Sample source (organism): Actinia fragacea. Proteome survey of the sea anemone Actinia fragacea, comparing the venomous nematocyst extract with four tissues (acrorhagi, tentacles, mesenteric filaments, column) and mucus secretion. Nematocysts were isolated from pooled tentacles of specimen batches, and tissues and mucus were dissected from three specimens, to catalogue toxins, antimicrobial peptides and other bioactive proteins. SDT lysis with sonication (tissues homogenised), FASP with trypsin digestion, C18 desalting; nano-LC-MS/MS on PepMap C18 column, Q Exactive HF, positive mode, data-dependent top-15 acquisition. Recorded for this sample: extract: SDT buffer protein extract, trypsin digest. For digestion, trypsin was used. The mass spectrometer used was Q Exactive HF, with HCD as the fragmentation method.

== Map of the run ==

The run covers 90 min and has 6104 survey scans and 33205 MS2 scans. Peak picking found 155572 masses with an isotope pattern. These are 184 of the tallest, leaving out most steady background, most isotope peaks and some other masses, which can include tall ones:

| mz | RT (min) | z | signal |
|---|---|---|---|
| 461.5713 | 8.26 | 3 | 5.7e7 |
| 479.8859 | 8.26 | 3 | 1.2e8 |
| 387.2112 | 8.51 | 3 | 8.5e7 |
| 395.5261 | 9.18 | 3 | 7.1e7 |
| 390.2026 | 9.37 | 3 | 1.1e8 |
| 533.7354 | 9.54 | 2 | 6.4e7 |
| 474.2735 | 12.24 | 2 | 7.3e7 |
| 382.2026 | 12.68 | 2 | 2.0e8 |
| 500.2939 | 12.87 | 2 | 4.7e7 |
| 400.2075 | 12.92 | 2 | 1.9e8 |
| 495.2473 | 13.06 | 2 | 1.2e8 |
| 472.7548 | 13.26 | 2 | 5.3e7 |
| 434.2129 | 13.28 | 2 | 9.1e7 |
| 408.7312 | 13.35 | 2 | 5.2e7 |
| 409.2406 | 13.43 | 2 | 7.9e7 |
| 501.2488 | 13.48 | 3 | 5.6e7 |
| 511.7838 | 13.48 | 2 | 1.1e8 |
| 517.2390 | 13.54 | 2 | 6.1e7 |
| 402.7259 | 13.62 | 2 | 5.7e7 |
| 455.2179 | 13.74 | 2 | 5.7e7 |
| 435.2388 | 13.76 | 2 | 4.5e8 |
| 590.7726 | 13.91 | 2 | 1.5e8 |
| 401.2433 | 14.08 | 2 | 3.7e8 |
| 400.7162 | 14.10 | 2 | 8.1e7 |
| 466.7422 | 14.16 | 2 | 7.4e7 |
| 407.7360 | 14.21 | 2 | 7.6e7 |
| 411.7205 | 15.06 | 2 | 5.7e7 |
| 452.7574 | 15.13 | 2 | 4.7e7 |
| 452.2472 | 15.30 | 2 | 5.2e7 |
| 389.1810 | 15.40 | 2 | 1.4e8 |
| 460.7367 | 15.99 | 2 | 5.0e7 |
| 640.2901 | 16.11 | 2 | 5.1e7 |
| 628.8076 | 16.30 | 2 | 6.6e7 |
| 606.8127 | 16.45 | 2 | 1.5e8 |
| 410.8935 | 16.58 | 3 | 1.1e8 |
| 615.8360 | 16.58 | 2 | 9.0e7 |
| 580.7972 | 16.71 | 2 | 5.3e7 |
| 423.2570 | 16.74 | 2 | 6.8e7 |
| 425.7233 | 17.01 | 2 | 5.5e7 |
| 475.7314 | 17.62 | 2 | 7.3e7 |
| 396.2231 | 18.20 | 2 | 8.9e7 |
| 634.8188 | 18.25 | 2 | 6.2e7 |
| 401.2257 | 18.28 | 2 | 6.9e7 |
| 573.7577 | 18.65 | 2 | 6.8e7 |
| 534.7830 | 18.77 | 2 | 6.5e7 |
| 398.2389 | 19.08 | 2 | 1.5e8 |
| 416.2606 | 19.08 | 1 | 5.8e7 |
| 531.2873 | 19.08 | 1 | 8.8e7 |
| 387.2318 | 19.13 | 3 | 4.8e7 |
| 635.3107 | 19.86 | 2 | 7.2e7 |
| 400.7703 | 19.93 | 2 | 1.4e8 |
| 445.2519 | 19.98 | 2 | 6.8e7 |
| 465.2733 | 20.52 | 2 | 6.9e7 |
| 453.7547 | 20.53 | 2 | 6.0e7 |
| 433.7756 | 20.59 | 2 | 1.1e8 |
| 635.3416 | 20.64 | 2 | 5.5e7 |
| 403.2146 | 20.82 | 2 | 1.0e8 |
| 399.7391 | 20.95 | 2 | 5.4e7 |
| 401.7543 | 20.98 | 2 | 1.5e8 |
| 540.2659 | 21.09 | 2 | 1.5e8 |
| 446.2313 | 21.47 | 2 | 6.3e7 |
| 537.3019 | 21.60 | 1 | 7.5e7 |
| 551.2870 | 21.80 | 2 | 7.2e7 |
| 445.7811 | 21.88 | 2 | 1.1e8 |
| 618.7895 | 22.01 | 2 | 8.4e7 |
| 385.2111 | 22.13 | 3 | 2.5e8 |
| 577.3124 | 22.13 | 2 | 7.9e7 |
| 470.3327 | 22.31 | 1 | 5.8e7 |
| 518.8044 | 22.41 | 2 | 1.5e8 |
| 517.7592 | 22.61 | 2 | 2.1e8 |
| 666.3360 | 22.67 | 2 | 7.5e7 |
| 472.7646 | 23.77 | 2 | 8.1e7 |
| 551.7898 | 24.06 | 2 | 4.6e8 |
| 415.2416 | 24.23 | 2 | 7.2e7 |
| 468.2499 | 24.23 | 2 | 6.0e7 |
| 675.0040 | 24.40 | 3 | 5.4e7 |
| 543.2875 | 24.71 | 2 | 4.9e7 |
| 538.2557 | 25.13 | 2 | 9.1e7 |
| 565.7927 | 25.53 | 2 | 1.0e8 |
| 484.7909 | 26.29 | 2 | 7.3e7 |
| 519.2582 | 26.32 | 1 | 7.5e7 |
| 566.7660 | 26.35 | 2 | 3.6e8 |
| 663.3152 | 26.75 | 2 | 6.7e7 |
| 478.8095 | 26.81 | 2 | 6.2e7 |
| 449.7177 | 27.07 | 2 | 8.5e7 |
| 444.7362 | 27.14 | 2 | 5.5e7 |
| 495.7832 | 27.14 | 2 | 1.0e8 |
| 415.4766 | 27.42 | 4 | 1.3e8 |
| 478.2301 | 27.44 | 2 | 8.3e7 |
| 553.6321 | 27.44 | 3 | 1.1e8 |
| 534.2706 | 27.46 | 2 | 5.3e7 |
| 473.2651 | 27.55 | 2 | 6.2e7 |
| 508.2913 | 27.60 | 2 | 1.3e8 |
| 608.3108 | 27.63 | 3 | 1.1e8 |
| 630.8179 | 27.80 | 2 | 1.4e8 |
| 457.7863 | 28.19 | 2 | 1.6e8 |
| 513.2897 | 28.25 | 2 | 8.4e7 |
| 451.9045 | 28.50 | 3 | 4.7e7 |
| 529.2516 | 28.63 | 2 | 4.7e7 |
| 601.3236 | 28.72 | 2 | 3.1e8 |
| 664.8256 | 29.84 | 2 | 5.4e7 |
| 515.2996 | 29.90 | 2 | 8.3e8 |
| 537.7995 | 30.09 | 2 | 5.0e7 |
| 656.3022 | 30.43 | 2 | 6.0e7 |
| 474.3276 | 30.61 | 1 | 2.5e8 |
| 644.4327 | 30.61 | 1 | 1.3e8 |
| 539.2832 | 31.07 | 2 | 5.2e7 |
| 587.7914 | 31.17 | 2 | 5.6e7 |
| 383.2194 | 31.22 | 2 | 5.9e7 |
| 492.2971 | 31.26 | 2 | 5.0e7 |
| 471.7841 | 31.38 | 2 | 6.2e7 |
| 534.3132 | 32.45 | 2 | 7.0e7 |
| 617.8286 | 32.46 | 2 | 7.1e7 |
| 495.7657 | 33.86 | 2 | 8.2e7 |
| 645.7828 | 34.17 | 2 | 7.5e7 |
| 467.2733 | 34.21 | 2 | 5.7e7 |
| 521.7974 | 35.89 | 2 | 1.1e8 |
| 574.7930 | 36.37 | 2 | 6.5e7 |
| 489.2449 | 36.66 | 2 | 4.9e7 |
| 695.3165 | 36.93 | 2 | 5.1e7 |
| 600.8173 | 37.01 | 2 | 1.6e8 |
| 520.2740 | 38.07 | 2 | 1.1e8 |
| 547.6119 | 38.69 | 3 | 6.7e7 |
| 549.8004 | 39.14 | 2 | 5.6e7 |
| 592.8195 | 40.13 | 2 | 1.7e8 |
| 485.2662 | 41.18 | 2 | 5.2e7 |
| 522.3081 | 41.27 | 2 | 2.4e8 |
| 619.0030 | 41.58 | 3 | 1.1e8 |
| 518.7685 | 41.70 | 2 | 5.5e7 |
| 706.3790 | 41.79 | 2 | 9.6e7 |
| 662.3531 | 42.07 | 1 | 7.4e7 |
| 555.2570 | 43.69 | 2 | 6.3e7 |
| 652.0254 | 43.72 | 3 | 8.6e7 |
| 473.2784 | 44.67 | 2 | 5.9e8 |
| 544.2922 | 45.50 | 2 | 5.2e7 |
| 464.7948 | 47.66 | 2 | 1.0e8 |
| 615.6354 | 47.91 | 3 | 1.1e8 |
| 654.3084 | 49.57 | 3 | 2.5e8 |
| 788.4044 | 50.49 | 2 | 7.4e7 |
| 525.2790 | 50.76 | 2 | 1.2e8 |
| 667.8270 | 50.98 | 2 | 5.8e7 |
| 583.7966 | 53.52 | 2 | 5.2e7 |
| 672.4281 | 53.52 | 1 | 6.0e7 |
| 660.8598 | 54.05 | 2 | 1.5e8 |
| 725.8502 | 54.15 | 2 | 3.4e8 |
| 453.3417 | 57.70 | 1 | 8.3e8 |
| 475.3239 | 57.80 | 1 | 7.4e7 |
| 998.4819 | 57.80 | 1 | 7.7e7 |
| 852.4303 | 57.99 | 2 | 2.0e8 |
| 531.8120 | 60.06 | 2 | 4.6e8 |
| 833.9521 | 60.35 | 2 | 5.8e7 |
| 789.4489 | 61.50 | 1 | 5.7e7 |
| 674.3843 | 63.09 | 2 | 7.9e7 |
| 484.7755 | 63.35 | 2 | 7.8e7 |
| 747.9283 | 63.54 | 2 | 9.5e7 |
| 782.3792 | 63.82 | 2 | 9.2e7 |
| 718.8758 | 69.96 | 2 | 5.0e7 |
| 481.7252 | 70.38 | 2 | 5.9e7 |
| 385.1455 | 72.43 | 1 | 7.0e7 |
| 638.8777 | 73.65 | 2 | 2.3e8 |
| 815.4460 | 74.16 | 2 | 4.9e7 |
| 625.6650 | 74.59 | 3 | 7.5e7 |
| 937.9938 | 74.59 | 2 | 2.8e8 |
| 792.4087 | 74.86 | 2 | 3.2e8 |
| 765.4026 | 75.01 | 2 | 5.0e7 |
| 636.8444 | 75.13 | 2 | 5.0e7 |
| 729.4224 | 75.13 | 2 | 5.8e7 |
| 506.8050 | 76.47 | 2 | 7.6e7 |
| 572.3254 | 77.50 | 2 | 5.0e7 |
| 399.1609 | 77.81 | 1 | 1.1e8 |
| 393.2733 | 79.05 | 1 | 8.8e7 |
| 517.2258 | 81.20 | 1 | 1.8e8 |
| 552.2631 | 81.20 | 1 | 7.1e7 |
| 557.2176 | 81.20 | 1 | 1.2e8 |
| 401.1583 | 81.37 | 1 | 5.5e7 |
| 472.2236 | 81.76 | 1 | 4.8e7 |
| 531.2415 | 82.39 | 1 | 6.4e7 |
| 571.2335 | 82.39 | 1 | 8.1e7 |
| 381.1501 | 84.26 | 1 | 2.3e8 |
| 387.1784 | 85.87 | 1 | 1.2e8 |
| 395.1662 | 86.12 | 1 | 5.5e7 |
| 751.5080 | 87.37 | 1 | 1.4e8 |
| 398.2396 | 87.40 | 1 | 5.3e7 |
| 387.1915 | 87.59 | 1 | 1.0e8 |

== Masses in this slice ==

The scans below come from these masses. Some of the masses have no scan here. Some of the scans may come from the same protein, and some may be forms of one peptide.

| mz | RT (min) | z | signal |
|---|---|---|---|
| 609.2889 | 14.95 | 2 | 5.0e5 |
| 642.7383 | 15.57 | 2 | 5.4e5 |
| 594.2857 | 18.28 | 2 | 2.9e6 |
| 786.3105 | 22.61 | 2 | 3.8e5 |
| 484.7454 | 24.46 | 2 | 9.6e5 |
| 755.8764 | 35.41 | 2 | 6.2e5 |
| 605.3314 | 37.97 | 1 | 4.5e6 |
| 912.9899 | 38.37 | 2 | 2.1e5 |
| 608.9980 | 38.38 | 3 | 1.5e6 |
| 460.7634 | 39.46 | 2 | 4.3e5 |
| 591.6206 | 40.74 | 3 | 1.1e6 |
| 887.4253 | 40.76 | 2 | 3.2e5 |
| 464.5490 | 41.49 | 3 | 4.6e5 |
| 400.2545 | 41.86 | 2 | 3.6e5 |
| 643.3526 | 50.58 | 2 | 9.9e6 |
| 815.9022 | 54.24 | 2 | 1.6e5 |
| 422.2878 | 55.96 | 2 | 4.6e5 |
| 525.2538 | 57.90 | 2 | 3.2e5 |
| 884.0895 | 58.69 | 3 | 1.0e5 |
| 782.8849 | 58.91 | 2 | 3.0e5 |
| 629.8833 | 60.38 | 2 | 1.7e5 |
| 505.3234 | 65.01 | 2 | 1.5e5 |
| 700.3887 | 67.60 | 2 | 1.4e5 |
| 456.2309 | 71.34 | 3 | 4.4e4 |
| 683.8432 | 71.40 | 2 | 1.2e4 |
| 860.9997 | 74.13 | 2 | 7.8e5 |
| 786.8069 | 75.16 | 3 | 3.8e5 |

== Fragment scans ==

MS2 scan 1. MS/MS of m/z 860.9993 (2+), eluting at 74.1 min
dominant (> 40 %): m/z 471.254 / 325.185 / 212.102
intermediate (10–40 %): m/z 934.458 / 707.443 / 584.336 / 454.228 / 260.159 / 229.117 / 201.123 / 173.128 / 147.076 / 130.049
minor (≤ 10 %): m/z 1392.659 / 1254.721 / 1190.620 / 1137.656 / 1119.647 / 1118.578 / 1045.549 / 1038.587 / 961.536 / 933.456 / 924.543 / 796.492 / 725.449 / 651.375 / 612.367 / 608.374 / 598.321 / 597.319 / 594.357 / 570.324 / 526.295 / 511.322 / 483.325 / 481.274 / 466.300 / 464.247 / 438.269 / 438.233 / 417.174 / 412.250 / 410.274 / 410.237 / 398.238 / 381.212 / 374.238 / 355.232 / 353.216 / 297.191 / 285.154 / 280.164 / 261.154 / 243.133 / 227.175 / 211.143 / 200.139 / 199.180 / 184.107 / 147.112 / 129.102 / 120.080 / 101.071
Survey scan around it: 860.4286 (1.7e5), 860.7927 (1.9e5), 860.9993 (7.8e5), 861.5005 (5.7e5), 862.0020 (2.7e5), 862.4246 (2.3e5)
Peptide: LLQGVTIAQGGVLPNIQ [0.99]
Protein: a variant or close relative of Histone H2A (LOC116292558, A0A6P8HLE3, Actinia tenebrosa)
Peak labels: 101.071 [imm(Q)]; 130.049 [y1-NH3]; 147.076 [y1]; 173.128 [internal VT-CO]; 184.107 [internal PN-CO]; 199.180 [a2]; 201.123 [internal VT]; 211.143 [internal LP]; 212.102 [internal PN]; 227.175 [b2]; 243.133 [y2-NH3]; 260.159 [y2]; 285.154 [internal QGV]; 325.185 [internal LPN]; 355.232 [b3]; 398.238 [internal LQGV]; 412.250 [b4]; 438.269 [internal LPNI]; 454.228 [y4-NH3]; 471.254 [y4]; 483.325 [a5]; 511.322 [b5]; 584.336 [y5]; 594.357 [b6-H2O]; 612.367 [b6]; 707.443 [b7-H2O]; 725.449 [b7]; 796.492 [b8]; 924.543 [b9]; 1038.587 [b11]; 1119.647 [b12-H2O]; 1137.656 [b12]

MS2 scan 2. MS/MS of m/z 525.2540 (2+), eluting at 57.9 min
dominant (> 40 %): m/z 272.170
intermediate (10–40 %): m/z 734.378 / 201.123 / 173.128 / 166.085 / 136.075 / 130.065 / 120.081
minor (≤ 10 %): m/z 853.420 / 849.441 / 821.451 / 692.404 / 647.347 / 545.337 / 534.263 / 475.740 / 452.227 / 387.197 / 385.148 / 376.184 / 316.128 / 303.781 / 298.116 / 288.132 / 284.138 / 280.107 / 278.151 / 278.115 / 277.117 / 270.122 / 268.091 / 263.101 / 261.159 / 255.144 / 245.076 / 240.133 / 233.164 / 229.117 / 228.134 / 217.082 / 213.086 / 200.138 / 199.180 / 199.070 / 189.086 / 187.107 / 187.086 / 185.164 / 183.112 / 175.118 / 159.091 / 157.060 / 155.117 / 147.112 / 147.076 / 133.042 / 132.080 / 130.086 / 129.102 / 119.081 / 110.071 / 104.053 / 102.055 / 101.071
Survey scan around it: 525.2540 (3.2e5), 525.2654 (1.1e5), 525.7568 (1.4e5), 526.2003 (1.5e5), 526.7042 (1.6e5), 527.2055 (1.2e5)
Peptide: EWSIFDPR [0.99]
Protein: NADH dehydrogenase [ubiquinone] 1 alpha subcomplex subunit 9, mitochondrial (LOC116308660, A0A6P8JF47, Actinia tenebrosa)
Peak labels: 102.055 [a1]; 120.081 [imm(F)]; 159.091 [imm(W)]; 173.128 [internal SI-CO]; 175.118 [y1]; 183.112 [internal SI-H2O]; 201.123 [internal SI]; 213.086 [internal DP]; 233.164 [internal IF-CO]; 255.144 [y2-NH3]; 261.159 [internal IF]; 263.101 [internal FD]; 272.170 [y2]; 288.132 [a2]; 298.116 [b2-H2O]; 316.128 [b2]; 376.184 [internal IFD]; 385.148 [b3-H2O]; 387.197 [y3]; 534.263 [y4]; 647.347 [y5]; 734.378 [y6]

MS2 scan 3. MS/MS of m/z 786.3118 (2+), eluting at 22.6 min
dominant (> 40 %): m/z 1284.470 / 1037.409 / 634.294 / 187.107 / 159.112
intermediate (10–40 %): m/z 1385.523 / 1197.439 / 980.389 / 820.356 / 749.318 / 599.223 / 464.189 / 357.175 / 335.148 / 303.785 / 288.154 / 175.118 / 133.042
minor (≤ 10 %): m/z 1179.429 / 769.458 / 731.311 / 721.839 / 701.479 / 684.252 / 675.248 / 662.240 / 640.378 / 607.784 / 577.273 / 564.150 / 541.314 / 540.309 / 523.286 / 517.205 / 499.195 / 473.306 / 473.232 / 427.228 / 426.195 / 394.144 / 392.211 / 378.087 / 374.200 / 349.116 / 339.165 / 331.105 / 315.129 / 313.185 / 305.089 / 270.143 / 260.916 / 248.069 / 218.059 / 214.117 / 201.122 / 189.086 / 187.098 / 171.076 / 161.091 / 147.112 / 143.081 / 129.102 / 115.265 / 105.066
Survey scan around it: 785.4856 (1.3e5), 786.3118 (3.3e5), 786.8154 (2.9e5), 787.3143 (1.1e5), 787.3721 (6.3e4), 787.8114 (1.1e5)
Peptide: SVTSC[+57.0215]GC[+57.0215]ADGLEC[+57.0215]R [0.99]
Protein: Uncharacterized protein LOC116303313 (LOC116303313, A0A6P8IQZ6, Actinia tenebrosa)
Peak labels: 133.042 [imm(C(cam))]; 159.112 [a2]; 161.091 [internal TS-CO]; 171.076 [internal TS-H2O]; 175.118 [y1]; 187.107 [b2]; 189.086 [internal TS]; 201.122 [internal VT]; 218.059 [internal C[+57.0215]G]; 248.069 [internal SC[+57.0215]]; 270.143 [b3-H2O]; 288.154 [b3]; 305.089 [internal SC[+57.0215]G]; 331.105 [internal TSC[+57.0215]-H2O]; 335.148 [y2]; 349.116 [internal TSC[+57.0215]]; 357.175 [b4-H2O]; 378.087 [internal C[+57.0215]GC[+57.0215]]; 464.189 [y3]; 517.205 [b5-H2O]; 577.273 [y4]; 599.223 [y10²⁺]; 634.294 [y5]; 684.252 [y12-H2O²⁺]; 731.311 [y6-H2O]; 749.318 [y6]; 820.356 [y7]; 980.389 [y8]; 1037.409 [y9]; 1179.429 [y10-H2O]; 1197.439 [y10]; 1284.470 [y11]; 1385.523 [y12]

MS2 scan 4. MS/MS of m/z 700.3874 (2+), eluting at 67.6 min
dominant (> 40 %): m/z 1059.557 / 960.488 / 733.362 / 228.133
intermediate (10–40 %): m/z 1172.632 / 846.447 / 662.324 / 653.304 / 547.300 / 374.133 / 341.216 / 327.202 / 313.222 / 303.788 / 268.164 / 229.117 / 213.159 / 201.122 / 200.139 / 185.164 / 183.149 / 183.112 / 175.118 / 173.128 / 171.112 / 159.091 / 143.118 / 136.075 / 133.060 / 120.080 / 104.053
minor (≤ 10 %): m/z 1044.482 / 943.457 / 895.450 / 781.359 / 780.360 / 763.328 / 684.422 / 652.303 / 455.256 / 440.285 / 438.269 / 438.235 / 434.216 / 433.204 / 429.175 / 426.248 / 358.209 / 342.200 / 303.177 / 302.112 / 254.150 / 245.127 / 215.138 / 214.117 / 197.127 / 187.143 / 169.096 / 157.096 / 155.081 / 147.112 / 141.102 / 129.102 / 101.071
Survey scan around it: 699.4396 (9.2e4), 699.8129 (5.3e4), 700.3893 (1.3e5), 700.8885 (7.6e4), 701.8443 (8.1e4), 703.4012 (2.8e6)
Peptide: GAVIVNIADLMQR [0.99]
Protein: 2-oxoglutarate-dependent dioxygenase ecdK-like isoform X1 (LOC116308521, A0A6P8J476, Actinia tenebrosa)
Peak labels: 101.071 [a2]; 104.053 [imm(M)]; 143.118 [internal AV-CO]; 171.112 [internal AV]; 175.118 [y1]; 185.164 [internal VI-CO]; 200.139 [a3]; 201.122 [internal DL-CO]; 213.159 [internal VI]; 214.117 [internal VN]; 228.133 [b3]; 229.117 [internal DL]; 303.177 [y2]; 313.222 [a4]; 327.202 [internal IVN]; 341.216 [b4]; 434.216 [y3]; 440.285 [b5]; 547.300 [y4]; 662.324 [y5]; 733.362 [y6]; 846.447 [y7]; 943.457 [y8-NH3]; 960.488 [y8]; 1059.557 [y9]; 1172.632 [y10]

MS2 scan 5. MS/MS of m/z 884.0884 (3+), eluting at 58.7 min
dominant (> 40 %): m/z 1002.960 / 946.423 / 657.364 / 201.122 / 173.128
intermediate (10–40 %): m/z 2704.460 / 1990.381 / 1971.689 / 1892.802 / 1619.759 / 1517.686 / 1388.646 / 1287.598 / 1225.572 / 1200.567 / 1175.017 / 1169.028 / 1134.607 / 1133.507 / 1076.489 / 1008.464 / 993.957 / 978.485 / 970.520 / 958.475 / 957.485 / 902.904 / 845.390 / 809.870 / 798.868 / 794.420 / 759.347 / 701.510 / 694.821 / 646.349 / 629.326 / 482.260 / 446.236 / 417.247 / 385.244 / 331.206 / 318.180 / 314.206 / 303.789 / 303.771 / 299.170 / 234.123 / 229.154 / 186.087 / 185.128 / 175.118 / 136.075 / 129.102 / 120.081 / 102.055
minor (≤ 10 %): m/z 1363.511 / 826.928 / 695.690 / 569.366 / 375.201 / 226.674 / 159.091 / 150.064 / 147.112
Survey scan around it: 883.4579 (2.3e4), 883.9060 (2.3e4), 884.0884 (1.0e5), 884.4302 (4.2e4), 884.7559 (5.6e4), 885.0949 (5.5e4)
Peptide: TVLANFLSDATETSGGEYHPTQGVR [0.90]
Protein: Intraflagellar transport protein 22 homolog (LOC116296147, A0A6P8I5E8, Actinia tenebrosa)
Peak labels: 102.055 [imm(E)]; 120.081 [imm(F)]; 136.075 [imm(Y)]; 173.128 [a2]; 175.118 [y1]; 185.128 [internal LA]; 186.087 [internal AN]; 201.122 [b2]; 299.170 [internal LAN]; 314.206 [b3]; 331.206 [y3]; 375.201 [internal NFL]; 385.244 [b4]; 446.236 [internal LANF]; 482.260 [b5-NH3]; 629.326 [b6-NH3]; 646.349 [b6]; 657.364 [y6]; 694.821 [y13²⁺]; 759.347 [y14²⁺]; 794.420 [y7]; 809.870 [y15²⁺]; 845.390 [y16²⁺]; 902.904 [y17²⁺]; 946.423 [y18²⁺]; 957.485 [y8]; 993.957 [y19-H2O²⁺]; 1002.960 [y19²⁺]; 1076.489 [y20²⁺]; 1133.507 [y21²⁺]; 1169.028 [y22²⁺]; 1200.567 [y11]; 1225.572 [y23²⁺]; 1287.598 [y12]; 1388.646 [y13]; 1517.686 [y14]

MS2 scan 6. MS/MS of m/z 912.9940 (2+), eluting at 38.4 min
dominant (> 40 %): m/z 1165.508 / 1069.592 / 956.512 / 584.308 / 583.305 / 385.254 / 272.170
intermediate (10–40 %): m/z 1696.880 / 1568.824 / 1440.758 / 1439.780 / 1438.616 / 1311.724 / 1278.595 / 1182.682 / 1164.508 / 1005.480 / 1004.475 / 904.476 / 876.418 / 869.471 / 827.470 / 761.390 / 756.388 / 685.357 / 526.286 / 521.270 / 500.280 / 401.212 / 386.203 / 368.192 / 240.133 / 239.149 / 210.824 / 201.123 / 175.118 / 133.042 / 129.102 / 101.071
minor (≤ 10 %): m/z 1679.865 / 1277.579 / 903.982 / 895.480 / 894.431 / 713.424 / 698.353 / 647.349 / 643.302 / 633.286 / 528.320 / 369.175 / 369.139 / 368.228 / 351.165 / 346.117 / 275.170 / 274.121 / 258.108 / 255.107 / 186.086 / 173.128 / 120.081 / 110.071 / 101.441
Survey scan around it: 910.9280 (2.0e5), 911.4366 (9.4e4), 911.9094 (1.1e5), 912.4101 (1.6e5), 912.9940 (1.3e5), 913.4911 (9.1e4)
Peptide: KQEQELLENQSIPLR [0.99]
Protein: Adenylate kinase 7-like (LOC116302742, A0A6P8IMA0, Actinia tenebrosa)
Peak labels: 101.071 [imm(Q)]; 173.128 [internal SI-CO]; 175.118 [y1]; 201.123 [internal SI]; 239.149 [b2-H2O]; 240.133 [b2-NH3]; 258.108 [internal QE]; 368.192 [b3-H2O]; 368.228 [y3-NH3]; 369.175 [b3-NH3]; 385.254 [y3]; 386.203 [b3]; 643.302 [b5]; 713.424 [y6]; 756.388 [b6]; 827.470 [y7]; 869.471 [b7]; 903.982 [p-H2O²⁺]; 904.476 [p-NH3²⁺]; 956.512 [y8]; 1069.592 [y9]; 1182.682 [y10]; 1311.724 [y11]; 1439.780 [y12]; 1568.824 [y13]; 1679.865 [y14-NH3]; 1696.880 [y14]

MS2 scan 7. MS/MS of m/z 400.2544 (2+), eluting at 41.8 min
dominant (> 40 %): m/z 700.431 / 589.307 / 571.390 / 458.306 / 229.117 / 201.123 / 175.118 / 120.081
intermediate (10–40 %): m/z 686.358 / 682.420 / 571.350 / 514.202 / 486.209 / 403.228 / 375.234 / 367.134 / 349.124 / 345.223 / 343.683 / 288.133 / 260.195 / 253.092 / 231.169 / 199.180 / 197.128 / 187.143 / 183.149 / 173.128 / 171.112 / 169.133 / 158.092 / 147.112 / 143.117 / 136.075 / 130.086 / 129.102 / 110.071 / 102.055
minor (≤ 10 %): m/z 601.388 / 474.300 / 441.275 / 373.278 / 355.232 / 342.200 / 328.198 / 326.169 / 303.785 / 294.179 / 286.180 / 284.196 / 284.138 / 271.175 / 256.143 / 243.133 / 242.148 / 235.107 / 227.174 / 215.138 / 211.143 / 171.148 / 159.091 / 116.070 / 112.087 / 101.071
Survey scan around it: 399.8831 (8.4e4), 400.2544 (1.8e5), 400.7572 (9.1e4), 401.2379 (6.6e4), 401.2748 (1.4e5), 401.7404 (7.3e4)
Peptide: VEILGLR [0.98]
Protein: 2-oxoglutarate-dependent dioxygenase ecdK-like isoform X1 (LOC116308521, A0A6P8J476, Actinia tenebrosa)
Peak labels: 102.055 [imm(E)]; 112.087 [imm(R-NH3)]; 143.117 [internal LG-CO]; 158.092 [y1-NH3]; 171.112 [internal LG]; 175.118 [y1]; 199.180 [internal IL-CO]; 201.123 [a2]; 215.138 [internal EI-CO]; 227.174 [internal IL]; 229.117 [b2]; 243.133 [internal EI]; 271.175 [y2-NH3]; 284.196 [internal ILG]; 328.198 [y3-NH3]; 342.200 [b3]; 345.223 [y3]; 441.275 [y4-NH3]; 458.306 [y4]; 571.390 [y5]; 682.420 [y6-H2O]; 700.431 [y6]

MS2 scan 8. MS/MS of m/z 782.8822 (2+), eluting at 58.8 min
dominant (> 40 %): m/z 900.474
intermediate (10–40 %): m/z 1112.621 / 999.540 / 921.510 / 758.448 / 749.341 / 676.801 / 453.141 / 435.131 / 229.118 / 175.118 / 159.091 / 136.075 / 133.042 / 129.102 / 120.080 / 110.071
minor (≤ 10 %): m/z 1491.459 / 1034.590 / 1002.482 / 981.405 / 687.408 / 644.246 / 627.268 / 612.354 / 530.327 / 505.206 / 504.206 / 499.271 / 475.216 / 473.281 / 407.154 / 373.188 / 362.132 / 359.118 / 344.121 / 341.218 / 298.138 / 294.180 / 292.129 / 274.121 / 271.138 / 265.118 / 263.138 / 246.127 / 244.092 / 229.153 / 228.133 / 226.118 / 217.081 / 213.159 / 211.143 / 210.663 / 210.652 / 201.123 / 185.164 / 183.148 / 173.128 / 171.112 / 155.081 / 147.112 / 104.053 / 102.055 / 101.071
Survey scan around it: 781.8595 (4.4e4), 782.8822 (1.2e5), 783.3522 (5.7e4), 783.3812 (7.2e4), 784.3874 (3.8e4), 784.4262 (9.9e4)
Peptide: GDDENLYATIQGLR [0.90]
Protein: Phosphoinositide phospholipase C (LOC116296605, A0A6P8HYY3, Actinia tenebrosa)
Peak labels: 101.071 [imm(Q)]; 102.055 [imm(E)]; 136.075 [imm(Y)]; 175.118 [y1]; 473.281 [y4]; 644.246 [b6]; 687.408 [y6]; 758.448 [y7]; 921.510 [y8]; 1034.590 [y9]

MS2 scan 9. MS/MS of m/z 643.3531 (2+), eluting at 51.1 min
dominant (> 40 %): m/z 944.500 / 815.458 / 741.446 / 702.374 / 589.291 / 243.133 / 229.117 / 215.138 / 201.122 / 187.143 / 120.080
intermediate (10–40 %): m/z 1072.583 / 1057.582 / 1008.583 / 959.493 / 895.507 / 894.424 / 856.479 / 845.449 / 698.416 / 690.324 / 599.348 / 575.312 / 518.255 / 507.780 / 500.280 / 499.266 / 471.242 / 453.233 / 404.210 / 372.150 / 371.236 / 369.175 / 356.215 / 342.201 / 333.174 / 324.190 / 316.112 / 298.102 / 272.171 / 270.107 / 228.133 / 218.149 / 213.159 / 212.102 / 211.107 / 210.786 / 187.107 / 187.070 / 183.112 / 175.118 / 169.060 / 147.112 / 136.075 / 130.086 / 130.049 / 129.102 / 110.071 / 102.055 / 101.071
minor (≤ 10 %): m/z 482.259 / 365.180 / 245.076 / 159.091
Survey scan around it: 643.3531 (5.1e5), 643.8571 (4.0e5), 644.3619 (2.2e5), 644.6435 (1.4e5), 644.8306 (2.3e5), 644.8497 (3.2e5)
Peptide: EVLELIANADAK [0.99]
Protein: Prosaposin-like (LOC116298099, A0A6P8I3B0, Actinia tenebrosa)
Peak labels: 102.055 [a1]; 129.102 [y1-H2O]; 130.086 [y1-NH3]; 147.112 [y1]; 187.070 [internal AD]; 201.122 [a2]; 211.107 [b2-H2O]; 213.159 [internal VL]; 215.138 [internal LE-CO]; 218.149 [y2]; 229.117 [b2]; 243.133 [internal LE]; 324.190 [b3-H2O]; 333.174 [y3]; 342.201 [b3]; 356.215 [internal LEL]; 372.150 [internal ANAD]; 404.210 [y4]; 453.233 [b4-H2O]; 471.242 [b4]; 518.255 [y5]; 589.291 [y6]; 702.374 [y7]; 815.458 [y8]; 944.500 [y9]; 1057.582 [y10]

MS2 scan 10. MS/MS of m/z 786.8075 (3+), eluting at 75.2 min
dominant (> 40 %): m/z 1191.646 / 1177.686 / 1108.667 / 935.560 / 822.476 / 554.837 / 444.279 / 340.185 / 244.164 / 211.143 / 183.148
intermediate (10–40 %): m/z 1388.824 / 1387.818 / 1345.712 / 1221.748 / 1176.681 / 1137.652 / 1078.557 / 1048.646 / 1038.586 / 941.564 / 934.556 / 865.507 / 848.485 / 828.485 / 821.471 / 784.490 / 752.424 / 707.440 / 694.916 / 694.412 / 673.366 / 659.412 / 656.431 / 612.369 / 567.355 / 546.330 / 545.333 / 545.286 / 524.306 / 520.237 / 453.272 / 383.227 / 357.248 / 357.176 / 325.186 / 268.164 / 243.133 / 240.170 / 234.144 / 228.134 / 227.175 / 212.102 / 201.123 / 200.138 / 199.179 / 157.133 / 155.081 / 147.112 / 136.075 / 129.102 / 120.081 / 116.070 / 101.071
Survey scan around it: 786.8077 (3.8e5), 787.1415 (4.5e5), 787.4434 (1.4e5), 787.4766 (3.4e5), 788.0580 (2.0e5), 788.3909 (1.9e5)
Compared with scan 1, the neutral mass is about 637.42 Da heavier. Recurring here: that scan's b2, b6, b11 and b12. Moved by the same mass: that scan's y1 to 784.490 (y7 here), y4 to 1108.667 (y10 here), y5 to 1221.748 (y11 here).
Peptide: LLQGVTIAQGGVLPNIQSVLLPK [0.90]
Protein: a variant or close relative of Histone H2A (LOC116292558, A0A6P8HLE3, Actinia tenebrosa)
Peak labels: 101.071 [imm(Q)]; 129.102 [y1-H2O]; 147.112 [y1]; 199.179 [a2]; 227.175 [b2]; 244.164 [y2]; 325.186 [internal LPN]; 357.248 [y3]; 554.837 [y10²⁺]; 612.369 [b6]; 656.431 [y6]; 707.440 [b7-H2O]; 784.490 [y7]; 865.507 [y17-NH3²⁺]; 1038.586 [b11]; 1108.667 [y10]; 1137.652 [b12]; 1221.748 [y11]

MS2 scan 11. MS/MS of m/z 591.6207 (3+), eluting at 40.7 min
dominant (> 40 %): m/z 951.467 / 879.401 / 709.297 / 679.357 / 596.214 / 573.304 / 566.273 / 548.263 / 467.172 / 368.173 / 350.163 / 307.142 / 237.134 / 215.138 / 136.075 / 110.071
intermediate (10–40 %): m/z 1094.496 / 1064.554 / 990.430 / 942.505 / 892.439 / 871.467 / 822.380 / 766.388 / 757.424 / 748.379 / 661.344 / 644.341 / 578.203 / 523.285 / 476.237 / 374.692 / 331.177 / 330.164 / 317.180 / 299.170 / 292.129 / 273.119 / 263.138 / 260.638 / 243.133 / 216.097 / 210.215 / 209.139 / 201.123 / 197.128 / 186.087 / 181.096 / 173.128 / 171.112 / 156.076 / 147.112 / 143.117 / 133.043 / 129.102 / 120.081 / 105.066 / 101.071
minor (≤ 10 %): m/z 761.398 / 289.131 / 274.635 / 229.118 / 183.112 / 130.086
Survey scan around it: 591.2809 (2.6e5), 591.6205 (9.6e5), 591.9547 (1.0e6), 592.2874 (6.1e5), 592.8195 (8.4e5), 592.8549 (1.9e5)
Peptide: HVMPTLSQGLIEC[+57.0215]C[+57.0215]K [0.99]
Protein: Adenylate kinase 7-like (LOC116302742, A0A6P8IMA0, Actinia tenebrosa)
Peak labels: 101.071 [imm(Q)]; 110.071 [imm(H)]; 129.102 [y1-H2O]; 130.086 [y1-NH3]; 133.043 [imm(C(cam))]; 143.117 [internal GL-CO]; 147.112 [y1]; 171.112 [internal GL]; 173.128 [internal LS-CO]; 183.112 [internal LS-H2O]; 186.087 [internal QG]; 197.128 [internal TL-H2O]; 201.123 [internal LS]; 209.139 [a2]; 215.138 [internal TL]; 216.097 [internal SQ]; 237.134 [b2]; 243.133 [internal IE]; 273.119 [internal SQG]; 274.635 [b5-H2O²⁺]; 289.131 [y2-H2O]; 299.170 [internal QGL]; 307.142 [y2]; 331.177 [b6-H2O²⁺]; 350.163 [b3-H2O]; 368.173 [b3]; 374.692 [b7-H2O²⁺]; 467.172 [y3]; 476.237 [b9²⁺]; 548.263 [b5-H2O]; 566.273 [b5]; 578.203 [y4-H2O]; 596.214 [y4]; 661.344 [b6-H2O]; 679.357 [b6]; 709.297 [y5]; 748.379 [b7-H2O]; 766.388 [b7]; 822.380 [y6]; 879.401 [y7]; 951.467 [b9]; 990.430 [y8-NH3]; 1064.554 [b10]; 1094.496 [y9]

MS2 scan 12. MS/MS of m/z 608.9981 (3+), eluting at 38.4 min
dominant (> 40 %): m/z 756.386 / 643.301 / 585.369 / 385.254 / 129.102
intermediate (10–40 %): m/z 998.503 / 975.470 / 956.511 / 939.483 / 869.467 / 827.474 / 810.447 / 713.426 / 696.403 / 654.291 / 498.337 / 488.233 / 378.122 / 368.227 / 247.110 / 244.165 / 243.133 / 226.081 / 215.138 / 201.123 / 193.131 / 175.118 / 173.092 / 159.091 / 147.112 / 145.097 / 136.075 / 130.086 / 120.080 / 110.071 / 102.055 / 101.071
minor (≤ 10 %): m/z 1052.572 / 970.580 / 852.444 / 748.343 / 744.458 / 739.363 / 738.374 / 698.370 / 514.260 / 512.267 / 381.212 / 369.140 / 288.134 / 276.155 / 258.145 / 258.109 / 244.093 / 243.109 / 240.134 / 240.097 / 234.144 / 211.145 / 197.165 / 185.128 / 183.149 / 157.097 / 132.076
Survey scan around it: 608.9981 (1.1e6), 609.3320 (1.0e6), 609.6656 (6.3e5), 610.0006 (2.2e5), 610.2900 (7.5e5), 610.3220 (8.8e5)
Same neutral mass as scan 6, at another charge and at about the same time. Shared peaks include that scan's b5, b6, b7, y1, y3, y6, y7 and y8.
Peptide: KQEQELLENQSIPLR [0.99]
Protein: Adenylate kinase 7-like (LOC116302742, A0A6P8IMA0, Actinia tenebrosa)
Peak labels: 101.071 [imm(Q)]; 102.055 [imm(E)]; 120.080 [b2-H2O²⁺]; 175.118 [y1]; 183.149 [internal IP-CO]; 193.131 [y3²⁺]; 201.123 [internal SI]; 211.145 [internal IP]; 215.138 [internal EL-CO]; 226.081 [internal EN-H2O]; 240.097 [internal QE-H2O]; 240.134 [b2-NH3]; 243.109 [internal NQ]; 243.133 [internal EL]; 244.093 [internal EN]; 258.109 [internal QE]; 368.227 [y3-NH3]; 385.254 [y3]; 498.337 [y4]; 514.260 [b4]; 585.369 [y5]; 643.301 [b5]; 696.403 [y6-NH3]; 713.426 [y6]; 738.374 [b6-H2O]; 739.363 [b6-NH3]; 756.386 [b6]; 810.447 [y7-NH3]; 827.474 [y7]; 852.444 [b7-NH3]; 869.467 [b7]; 939.483 [y8-NH3]; 956.511 [y8]; 998.503 [b8]; 1052.572 [y9-NH3]

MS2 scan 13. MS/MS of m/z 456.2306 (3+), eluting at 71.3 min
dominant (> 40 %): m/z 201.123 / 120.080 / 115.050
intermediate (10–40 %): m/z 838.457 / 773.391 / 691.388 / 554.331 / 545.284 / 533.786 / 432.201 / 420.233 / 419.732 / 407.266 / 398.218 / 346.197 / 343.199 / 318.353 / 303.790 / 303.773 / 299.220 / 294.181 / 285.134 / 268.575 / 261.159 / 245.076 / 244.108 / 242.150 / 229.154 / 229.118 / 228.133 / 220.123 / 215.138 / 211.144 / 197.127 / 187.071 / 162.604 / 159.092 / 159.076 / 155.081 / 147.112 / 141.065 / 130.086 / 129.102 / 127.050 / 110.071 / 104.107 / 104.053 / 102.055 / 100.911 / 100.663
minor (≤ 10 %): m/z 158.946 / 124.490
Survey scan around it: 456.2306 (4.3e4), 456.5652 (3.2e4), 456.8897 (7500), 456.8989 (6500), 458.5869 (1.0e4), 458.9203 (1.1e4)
Peptide: GGGEDIFHFLFK [0.99]
Protein: Adenylate kinase 7-like (LOC116302742, A0A6P8IMA0, Actinia tenebrosa)
Peak labels: 102.055 [imm(E)]; 110.071 [imm(H)]; 115.050 [b2]; 120.080 [imm(F)]; 129.102 [y1-H2O]; 130.086 [y1-NH3]; 147.112 [y1]; 294.181 [y2]; 346.197 [y5²⁺]; 398.218 [internal IFH]; 407.266 [y3]; 419.732 [y6²⁺]; 432.201 [internal FHF]; 533.786 [y8²⁺]; 545.284 [internal IFHF]; 554.331 [y4]; 691.388 [y5]; 838.457 [y6]

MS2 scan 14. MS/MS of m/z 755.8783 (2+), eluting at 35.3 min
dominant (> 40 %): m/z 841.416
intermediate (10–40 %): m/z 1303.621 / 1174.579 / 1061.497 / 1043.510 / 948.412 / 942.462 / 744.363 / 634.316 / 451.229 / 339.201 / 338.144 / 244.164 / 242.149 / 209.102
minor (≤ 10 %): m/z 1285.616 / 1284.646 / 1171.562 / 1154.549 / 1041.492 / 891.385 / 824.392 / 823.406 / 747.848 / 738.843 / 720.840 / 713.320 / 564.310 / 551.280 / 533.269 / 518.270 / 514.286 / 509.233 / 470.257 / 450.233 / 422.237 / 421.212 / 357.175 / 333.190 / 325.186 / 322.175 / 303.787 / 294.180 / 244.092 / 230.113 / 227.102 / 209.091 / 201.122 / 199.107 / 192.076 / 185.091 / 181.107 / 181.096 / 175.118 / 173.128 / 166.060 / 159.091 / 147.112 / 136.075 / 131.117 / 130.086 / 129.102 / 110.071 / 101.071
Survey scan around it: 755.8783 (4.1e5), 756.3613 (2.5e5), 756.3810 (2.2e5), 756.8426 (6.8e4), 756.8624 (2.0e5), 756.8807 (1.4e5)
Peptide: EPLQTTPPEGQWK [0.99]
Protein: NADH dehydrogenase [ubiquinone] 1 alpha subcomplex subunit 5-like (LOC116286644, A0A6P8H8H6, Actinia tenebrosa)
Peak labels: 101.071 [imm(Q)]; 129.102 [y1-H2O]; 130.086 [y1-NH3]; 147.112 [y1]; 159.091 [imm(W)]; 199.107 [a2]; 209.091 [b2-H2O]; 227.102 [b2]; 230.113 [internal QT]; 242.149 [internal LQ]; 322.175 [b3-H2O]; 333.190 [y2]; 339.201 [internal PLQ]; 421.212 [y7²⁺]; 450.233 [b4-H2O]; 509.233 [internal PPEGQ]; 518.270 [y4]; 551.280 [b5-H2O]; 634.316 [y11-NH3²⁺]; 744.363 [y6]; 823.406 [y7-H2O]; 824.392 [y7-NH3]; 841.416 [y7]; 942.462 [y8]; 1043.510 [y9]; 1154.549 [y10-NH3]; 1171.562 [y10]; 1284.646 [y11]

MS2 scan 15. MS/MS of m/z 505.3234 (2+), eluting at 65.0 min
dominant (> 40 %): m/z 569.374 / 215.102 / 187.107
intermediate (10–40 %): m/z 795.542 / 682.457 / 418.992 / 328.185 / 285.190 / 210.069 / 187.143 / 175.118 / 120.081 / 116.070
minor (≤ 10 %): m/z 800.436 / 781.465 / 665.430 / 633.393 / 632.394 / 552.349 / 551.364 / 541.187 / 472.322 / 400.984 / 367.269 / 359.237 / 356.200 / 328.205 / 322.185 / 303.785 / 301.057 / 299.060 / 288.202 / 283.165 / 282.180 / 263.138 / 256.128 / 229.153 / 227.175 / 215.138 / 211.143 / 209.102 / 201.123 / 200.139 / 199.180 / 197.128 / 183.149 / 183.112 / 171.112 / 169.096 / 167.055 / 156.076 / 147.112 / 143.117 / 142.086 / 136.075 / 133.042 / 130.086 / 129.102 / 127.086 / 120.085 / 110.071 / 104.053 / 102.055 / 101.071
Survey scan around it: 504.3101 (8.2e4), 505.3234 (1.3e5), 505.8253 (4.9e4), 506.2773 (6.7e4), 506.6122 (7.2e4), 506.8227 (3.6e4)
Peptide: DVILPLALR [0.99]
Protein: Uncharacterized protein LOC116307162 (LOC116307162, A0A6P8J5H2, Actinia tenebrosa)
Peak labels: 175.118 [y1]; 183.149 [internal LP-CO]; 187.107 [a2]; 199.180 [internal IL-CO]; 211.143 [internal LP]; 215.102 [b2]; 227.175 [internal IL]; 282.180 [internal PLA]; 285.190 [y5²⁺]; 288.202 [y2]; 328.185 [b3]; 359.237 [y3]; 472.322 [y4]; 552.349 [y5-NH3]; 569.374 [y5]; 633.393 [b6-H2O]; 665.430 [y6-NH3]; 682.457 [y6]; 795.542 [y7]

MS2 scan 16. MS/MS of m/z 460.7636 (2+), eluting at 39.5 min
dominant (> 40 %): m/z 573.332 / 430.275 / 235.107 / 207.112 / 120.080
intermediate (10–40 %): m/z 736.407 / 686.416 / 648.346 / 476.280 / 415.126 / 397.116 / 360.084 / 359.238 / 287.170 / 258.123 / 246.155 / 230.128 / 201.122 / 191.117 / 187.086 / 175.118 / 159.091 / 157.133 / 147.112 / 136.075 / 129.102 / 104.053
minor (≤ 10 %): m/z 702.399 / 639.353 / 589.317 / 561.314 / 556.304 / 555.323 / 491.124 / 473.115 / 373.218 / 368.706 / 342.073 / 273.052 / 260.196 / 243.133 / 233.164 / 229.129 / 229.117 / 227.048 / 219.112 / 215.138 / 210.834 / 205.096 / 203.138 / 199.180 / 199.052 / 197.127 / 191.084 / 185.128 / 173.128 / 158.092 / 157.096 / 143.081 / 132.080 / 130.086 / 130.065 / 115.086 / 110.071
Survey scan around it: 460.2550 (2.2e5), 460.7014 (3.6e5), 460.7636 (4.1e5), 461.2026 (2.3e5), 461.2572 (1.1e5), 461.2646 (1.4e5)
Peptide: SFLPSTIR [0.98]
Protein: Prosaposin-like (LOC116298099, A0A6P8I3B0, Actinia tenebrosa)
Peak labels: 120.080 [imm(F)]; 158.092 [y1-NH3]; 175.118 [y1]; 197.127 [internal TI-H2O]; 207.112 [a2]; 215.138 [internal TI]; 230.128 [y4-NH3²⁺]; 235.107 [b2]; 287.170 [y5²⁺]; 476.280 [y4]; 555.323 [y5-H2O]; 556.304 [y5-NH3]; 573.332 [y5]; 686.416 [y6]

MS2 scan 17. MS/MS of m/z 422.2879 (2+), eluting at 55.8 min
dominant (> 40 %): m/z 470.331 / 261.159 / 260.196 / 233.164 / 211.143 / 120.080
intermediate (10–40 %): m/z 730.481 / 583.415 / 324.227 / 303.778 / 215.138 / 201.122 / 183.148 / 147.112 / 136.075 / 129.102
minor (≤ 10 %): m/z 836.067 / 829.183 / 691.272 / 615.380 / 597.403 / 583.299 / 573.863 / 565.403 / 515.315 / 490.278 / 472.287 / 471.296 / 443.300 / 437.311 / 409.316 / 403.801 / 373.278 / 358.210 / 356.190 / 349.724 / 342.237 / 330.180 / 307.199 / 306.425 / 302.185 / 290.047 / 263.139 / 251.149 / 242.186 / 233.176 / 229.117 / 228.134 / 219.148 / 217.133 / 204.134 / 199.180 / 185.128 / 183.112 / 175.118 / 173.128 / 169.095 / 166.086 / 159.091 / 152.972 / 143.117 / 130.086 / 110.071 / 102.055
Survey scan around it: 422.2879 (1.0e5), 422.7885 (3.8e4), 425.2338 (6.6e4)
Peptide: IFIPIIK [0.99]
Protein: Adenosine deaminase (LOC116293184, A0A6P8HN78, Actinia tenebrosa)
Peak labels: 120.080 [imm(F)]; 129.102 [y1-H2O]; 130.086 [y1-NH3]; 147.112 [y1]; 183.148 [internal IP-CO]; 211.143 [internal IP]; 233.164 [a2]; 242.186 [y2-H2O]; 260.196 [y2]; 261.159 [b2]; 324.227 [internal IPI]; 358.210 [internal FIP]; 373.278 [y3]; 437.311 [internal IPII]; 443.300 [a4]; 470.331 [y4]; 471.296 [b4]; 583.415 [y5]; 730.481 [y6]

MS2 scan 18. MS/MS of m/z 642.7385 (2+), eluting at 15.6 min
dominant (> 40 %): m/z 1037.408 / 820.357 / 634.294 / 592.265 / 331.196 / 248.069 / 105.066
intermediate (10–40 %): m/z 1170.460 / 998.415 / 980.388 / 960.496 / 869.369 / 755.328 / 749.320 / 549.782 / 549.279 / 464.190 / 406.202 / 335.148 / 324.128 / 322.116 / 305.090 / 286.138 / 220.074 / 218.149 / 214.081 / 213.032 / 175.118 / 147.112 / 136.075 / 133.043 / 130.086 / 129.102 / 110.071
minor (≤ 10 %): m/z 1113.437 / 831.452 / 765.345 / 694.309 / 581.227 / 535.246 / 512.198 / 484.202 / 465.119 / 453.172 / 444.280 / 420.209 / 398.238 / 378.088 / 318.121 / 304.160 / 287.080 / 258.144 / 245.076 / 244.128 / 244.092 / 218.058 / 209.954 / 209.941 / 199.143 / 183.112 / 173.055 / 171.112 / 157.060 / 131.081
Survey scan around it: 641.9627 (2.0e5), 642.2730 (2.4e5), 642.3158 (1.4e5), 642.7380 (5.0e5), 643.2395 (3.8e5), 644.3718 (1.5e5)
Against scan 3, this peptide measures about 287.15 Da lighter. Recurring here: that scan's y1, y2, y3, y5, y6, y7, y8 and y9.
Peptide: SC[+57.0215]GC[+57.0215]ADGLEC[+57.0215]R [0.99]
Protein: Uncharacterized protein LOC116303313 (LOC116303313, A0A6P8IQZ6, Actinia tenebrosa)
Peak labels: 133.043 [imm(C(cam))]; 175.118 [y1]; 220.074 [a2]; 244.092 [internal ADG]; 248.069 [b2]; 286.138 [internal DGL]; 287.080 [b3-H2O]; 305.090 [b3]; 318.121 [y2-NH3]; 335.148 [y2]; 378.088 [internal C[+57.0215]GC[+57.0215]]; 464.190 [y3]; 465.119 [b4]; 634.294 [y5]; 749.320 [y6]; 820.357 [y7]; 980.388 [y8]; 1037.408 [y9]

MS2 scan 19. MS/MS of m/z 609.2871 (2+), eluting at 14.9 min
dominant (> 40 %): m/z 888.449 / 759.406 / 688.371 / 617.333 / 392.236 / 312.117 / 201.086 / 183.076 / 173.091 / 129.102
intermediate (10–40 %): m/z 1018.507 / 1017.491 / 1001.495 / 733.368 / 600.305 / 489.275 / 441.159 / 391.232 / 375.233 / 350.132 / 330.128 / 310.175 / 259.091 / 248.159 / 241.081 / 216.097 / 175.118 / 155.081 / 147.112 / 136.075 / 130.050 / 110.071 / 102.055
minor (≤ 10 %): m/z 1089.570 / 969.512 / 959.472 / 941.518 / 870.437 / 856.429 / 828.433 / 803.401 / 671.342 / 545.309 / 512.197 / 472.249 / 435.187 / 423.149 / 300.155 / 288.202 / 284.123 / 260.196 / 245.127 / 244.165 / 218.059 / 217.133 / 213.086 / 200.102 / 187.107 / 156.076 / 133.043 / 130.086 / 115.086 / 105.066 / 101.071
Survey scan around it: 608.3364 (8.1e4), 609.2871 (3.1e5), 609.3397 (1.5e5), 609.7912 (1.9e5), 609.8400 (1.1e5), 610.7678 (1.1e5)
Peptide: EAEEAAQNSLR [0.99]
Protein: Adenylate kinase 7-like (LOC116302742, A0A6P8IMA0, Actinia tenebrosa)
Peak labels: 101.071 [imm(Q)]; 102.055 [a1]; 173.091 [a2]; 175.118 [y1]; 183.076 [b2-H2O]; 200.102 [internal AQ]; 201.086 [b2]; 241.081 [internal EE-H2O]; 259.091 [internal EE]; 288.202 [y2]; 312.117 [b3-H2O]; 330.128 [b3]; 375.233 [y3]; 441.159 [b4-H2O]; 472.249 [y4-NH3]; 489.275 [y4]; 512.197 [b5-H2O]; 600.305 [y5-NH3]; 617.333 [y5]; 671.342 [y6-NH3]; 688.371 [y6]; 759.406 [y7]; 870.437 [y8-H2O]; 888.449 [y8]; 1017.491 [y9]

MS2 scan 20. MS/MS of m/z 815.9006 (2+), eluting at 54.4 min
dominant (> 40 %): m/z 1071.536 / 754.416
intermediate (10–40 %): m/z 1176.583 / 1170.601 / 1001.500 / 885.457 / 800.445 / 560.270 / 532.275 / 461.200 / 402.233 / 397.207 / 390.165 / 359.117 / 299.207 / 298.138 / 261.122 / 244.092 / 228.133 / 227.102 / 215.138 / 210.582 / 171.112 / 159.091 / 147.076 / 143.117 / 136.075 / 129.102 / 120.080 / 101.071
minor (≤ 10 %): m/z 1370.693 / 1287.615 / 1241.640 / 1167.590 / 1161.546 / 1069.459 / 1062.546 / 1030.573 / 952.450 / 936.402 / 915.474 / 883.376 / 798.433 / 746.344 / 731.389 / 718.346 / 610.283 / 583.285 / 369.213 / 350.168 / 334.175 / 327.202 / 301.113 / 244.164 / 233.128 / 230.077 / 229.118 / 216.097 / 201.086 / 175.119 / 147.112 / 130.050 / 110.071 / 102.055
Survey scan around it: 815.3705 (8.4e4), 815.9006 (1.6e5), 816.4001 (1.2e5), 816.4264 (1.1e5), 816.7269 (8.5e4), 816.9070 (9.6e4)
Peptide: YPEAVWMPPTGVQR [0.99]
Protein: glutamate carboxypeptidase II (LOC116287417, A0A6P8HBS9, Actinia tenebrosa)
Peak labels: 101.071 [imm(Q)]; 102.055 [imm(E)]; 136.075 [imm(Y)]; 159.091 [imm(W)]; 175.119 [y1]; 233.128 [a2]; 261.122 [b2]; 298.138 [internal PEA]; 390.165 [b3]; 397.207 [internal PEAV]; 461.200 [b4]; 532.275 [a5]; 560.270 [b5]; 583.285 [internal PEAVW]; 746.344 [b6]; 754.416 [y7]; 885.457 [y8]; 1071.536 [y9]; 1170.601 [y10]; 1241.640 [y11]; 1370.693 [y12]

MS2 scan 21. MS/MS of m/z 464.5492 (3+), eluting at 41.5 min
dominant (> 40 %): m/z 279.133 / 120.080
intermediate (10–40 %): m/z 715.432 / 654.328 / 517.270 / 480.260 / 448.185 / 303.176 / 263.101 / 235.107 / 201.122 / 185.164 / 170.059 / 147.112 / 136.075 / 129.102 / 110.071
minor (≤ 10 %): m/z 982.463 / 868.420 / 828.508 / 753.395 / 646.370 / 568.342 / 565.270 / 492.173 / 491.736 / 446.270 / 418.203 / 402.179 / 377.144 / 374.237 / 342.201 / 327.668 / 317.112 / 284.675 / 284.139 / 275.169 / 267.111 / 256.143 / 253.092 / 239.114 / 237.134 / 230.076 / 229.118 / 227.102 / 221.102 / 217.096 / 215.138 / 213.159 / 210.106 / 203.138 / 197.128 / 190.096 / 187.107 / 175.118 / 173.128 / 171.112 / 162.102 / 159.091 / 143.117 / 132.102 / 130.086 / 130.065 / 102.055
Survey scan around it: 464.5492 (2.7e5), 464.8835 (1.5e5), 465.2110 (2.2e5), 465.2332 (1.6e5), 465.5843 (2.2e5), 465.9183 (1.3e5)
Peptide: FDFNDVHVDGAR [0.99]
Protein: NADH dehydrogenase [ubiquinone] 1 alpha subcomplex subunit 9, mitochondrial (LOC116308660, A0A6P8JF47, Actinia tenebrosa)
Peak labels: 110.071 [imm(H)]; 120.080 [imm(F)]; 175.118 [y1]; 230.076 [internal ND]; 235.107 [a2]; 237.134 [internal VH]; 263.101 [b2]; 303.176 [y3]; 327.668 [y6²⁺]; 377.144 [internal DFN]; 418.203 [y4]; 491.736 [y9²⁺]; 492.173 [internal DFND]; 517.270 [y5]; 565.270 [y10²⁺]; 654.328 [y6]; 753.395 [y7]; 868.420 [y8]; 982.463 [y9]

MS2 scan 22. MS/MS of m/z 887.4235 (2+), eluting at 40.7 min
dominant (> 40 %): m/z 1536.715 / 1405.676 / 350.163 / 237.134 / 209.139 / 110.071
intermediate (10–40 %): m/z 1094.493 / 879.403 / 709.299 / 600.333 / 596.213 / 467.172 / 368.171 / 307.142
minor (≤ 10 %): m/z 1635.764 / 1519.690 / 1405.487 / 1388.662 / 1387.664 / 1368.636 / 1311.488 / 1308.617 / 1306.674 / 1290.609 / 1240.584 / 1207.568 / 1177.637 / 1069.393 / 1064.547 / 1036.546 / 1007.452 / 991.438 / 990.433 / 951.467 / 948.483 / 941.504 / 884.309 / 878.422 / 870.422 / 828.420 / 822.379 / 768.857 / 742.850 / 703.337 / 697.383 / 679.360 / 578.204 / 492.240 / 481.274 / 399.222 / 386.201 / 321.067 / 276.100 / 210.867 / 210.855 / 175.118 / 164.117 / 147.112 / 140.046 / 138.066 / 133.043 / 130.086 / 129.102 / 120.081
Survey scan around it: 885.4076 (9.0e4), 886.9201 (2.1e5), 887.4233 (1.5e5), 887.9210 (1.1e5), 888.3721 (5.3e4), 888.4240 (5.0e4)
Peptide: HVMPTLSQGLIEC[+57.0215]C[+57.0215]K isolated at M+1 [0.99]
Protein: Adenylate kinase 7-like (LOC116302742, A0A6P8IMA0, Actinia tenebrosa)
Peak labels: 110.071 [imm(H)]; 129.102 [y1-H2O]; 130.086 [y1-NH3]; 133.043 [imm(C(cam))]; 147.112 [y1]; 209.139 [a2]; 237.134 [b2]; 307.142 [y2]; 321.067 [internal C[+57.0215]C[+57.0215]]; 350.163 [b3-H2O]; 368.171 [b3]; 386.201 [internal LSQG]; 399.222 [internal PTLS]; 467.172 [y3]; 578.204 [y4-H2O]; 596.213 [y4]; 679.360 [b6]; 703.337 [y12²⁺]; 709.299 [y5]; 768.857 [y13²⁺]; 822.379 [y6]; 878.422 [p-NH3²⁺]; 879.403 [y7]; 951.467 [b9]; 990.433 [y8-NH3]; 991.438 [y8-NH3 isotope]; 1007.452 [y8]; 1064.547 [b10]; 1094.493 [y9]; 1177.637 [b11]; 1207.568 [y10]; 1290.609 [y11-H2O]; 1306.674 [b12]; 1308.617 [y11]; 1387.664 [y12-H2O]; 1388.662 [y12-NH3]; 1405.676 [y12]; 1519.690 [y13-NH3]; 1536.715 [y13]; 1635.764 [y14]

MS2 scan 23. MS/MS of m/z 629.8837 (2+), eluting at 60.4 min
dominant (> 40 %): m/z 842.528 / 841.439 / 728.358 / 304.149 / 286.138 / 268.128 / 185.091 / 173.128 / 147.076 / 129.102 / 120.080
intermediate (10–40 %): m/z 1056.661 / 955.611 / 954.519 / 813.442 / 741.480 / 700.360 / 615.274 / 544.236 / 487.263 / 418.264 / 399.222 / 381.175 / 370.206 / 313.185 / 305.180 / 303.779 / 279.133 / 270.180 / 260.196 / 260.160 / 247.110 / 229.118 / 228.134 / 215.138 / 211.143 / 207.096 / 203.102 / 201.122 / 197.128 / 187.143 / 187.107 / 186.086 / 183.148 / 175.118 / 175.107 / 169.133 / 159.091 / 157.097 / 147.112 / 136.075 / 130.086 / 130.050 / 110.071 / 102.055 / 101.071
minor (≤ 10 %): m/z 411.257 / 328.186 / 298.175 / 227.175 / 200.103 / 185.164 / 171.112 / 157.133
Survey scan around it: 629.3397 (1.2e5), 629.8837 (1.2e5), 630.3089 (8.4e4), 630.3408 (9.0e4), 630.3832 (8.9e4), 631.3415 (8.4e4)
Peptide: TTTITIPLLGTK [0.99]
Protein: Uncharacterized protein LOC116303313 (LOC116303313, A0A6P8IQZ6, Actinia tenebrosa)
Peak labels: 129.102 [y1-H2O]; 130.086 [y1-NH3]; 147.112 [y1]; 175.107 [a2]; 185.091 [b2-H2O]; 203.102 [b2]; 286.138 [b3-H2O]; 304.149 [b3]; 305.180 [y3]; 399.222 [b4-H2O]; 418.264 [y4]; 741.480 [y7]; 842.528 [y8]; 955.611 [y9]; 1056.661 [y10]

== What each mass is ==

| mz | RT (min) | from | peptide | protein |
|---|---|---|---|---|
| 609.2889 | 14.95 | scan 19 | EAEEAAQNSLR | Adenylate kinase 7-like (A0A6P8IMA0) |
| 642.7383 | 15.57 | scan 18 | SC[+57.0215]GC[+57.0215]ADGLEC[+57.0215]R | Uncharacterized protein LOC116303313 (A0A6P8IQZ6) |
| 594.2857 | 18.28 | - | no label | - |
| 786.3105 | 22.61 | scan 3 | SVTSC[+57.0215]GC[+57.0215]ADGLEC[+57.0215]R | Uncharacterized protein LOC116303313 (A0A6P8IQZ6) |
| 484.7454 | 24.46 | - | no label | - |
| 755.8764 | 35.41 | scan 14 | EPLQTTPPEGQWK | NADH dehydrogenase [ubiquinone] 1 alpha subcomplex subunit 5-like (A0A6P8H8H6) |
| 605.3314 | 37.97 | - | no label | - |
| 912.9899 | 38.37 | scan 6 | KQEQELLENQSIPLR | Adenylate kinase 7-like (A0A6P8IMA0) |
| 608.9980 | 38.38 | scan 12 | KQEQELLENQSIPLR | Adenylate kinase 7-like (A0A6P8IMA0) |
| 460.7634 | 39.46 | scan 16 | SFLPSTIR | Prosaposin-like (A0A6P8I3B0) |
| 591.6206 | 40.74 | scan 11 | HVMPTLSQGLIEC[+57.0215]C[+57.0215]K | Adenylate kinase 7-like (A0A6P8IMA0) |
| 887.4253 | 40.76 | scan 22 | HVMPTLSQGLIEC[+57.0215]C[+57.0215]K isolated at M+1 | Adenylate kinase 7-like (A0A6P8IMA0) |
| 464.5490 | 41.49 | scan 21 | FDFNDVHVDGAR | NADH dehydrogenase [ubiquinone] 1 alpha subcomplex subunit 9, mitochondrial (A0A6P8JF47) |
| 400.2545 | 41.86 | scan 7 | VEILGLR | 2-oxoglutarate-dependent dioxygenase ecdK-like isoform X1 (A0A6P8J476) |
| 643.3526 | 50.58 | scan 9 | EVLELIANADAK | Prosaposin-like (A0A6P8I3B0) |
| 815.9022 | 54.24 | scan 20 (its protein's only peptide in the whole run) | YPEAVWMPPTGVQR | glutamate carboxypeptidase II (A0A6P8HBS9) (rests on one peptide) |
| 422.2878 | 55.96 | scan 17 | IFIPIIK | Adenosine deaminase (A0A6P8HN78) |
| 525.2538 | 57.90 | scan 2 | EWSIFDPR | NADH dehydrogenase [ubiquinone] 1 alpha subcomplex subunit 9, mitochondrial (A0A6P8JF47) |
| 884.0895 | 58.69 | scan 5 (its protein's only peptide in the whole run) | TVLANFLSDATETSGGEYHPTQGVR | Intraflagellar transport protein 22 homolog (A0A6P8I5E8) (rests on one peptide) |
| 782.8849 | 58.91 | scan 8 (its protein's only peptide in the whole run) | GDDENLYATIQGLR | Phosphoinositide phospholipase C (A0A6P8HYY3) (rests on one peptide) |
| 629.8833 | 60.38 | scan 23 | TTTITIPLLGTK | Uncharacterized protein LOC116303313 (A0A6P8IQZ6) |
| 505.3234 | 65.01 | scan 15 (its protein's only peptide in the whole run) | DVILPLALR | Uncharacterized protein LOC116307162 (A0A6P8J5H2) (rests on one peptide) |
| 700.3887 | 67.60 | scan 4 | GAVIVNIADLMQR | 2-oxoglutarate-dependent dioxygenase ecdK-like isoform X1 (A0A6P8J476) |
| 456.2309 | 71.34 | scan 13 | GGGEDIFHFLFK | Adenylate kinase 7-like (A0A6P8IMA0) |
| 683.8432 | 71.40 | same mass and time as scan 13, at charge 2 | GGGEDIFHFLFK | Adenylate kinase 7-like (A0A6P8IMA0) |
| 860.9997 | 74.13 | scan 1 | LLQGVTIAQGGVLPNIQ | a variant or close relative of Histone H2A (A0A6P8HLE3) |
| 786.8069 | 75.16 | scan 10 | LLQGVTIAQGGVLPNIQSVLLPK | a variant or close relative of Histone H2A (A0A6P8HLE3) |

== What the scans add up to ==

- Scans 1 and 10: 2 peptides of Histone H2A (LOC116292558, A0A6P8HLE3, Actinia tenebrosa) or of its close relatives.
- Scans 2 and 21: 2 peptides of NADH dehydrogenase [ubiquinone] 1 alpha subcomplex subunit 9, mitochondrial (LOC116308660, A0A6P8JF47, Actinia tenebrosa). These scans cover residues 131-142 and 299-306 of its 372 residues.
- Scans 3, 18 and 23: 3 peptides of Uncharacterized protein LOC116303313 (LOC116303313, A0A6P8IQZ6, Actinia tenebrosa). These scans cover residues 60-73 and 169-180 of its 190 residues.
- Scans 4 and 7: 2 peptides of 2-oxoglutarate-dependent dioxygenase ecdK-like isoform X1 (LOC116308521, A0A6P8J476, Actinia tenebrosa). These scans cover residues 155-161 and 251-263 of its 337 residues.
- Scans 6, 11, 12, 13, 19 and 22: 4 peptides of Adenylate kinase 7-like (LOC116302742, A0A6P8IMA0, Actinia tenebrosa). These scans cover residues 210-221, 627-637, 650-664 and 670-684 of its 706 residues.
- Scans 9 and 16: 2 peptides of Prosaposin-like (LOC116298099, A0A6P8I3B0, Actinia tenebrosa). These scans cover residues 212-219 and 328-339 of its 398 residues.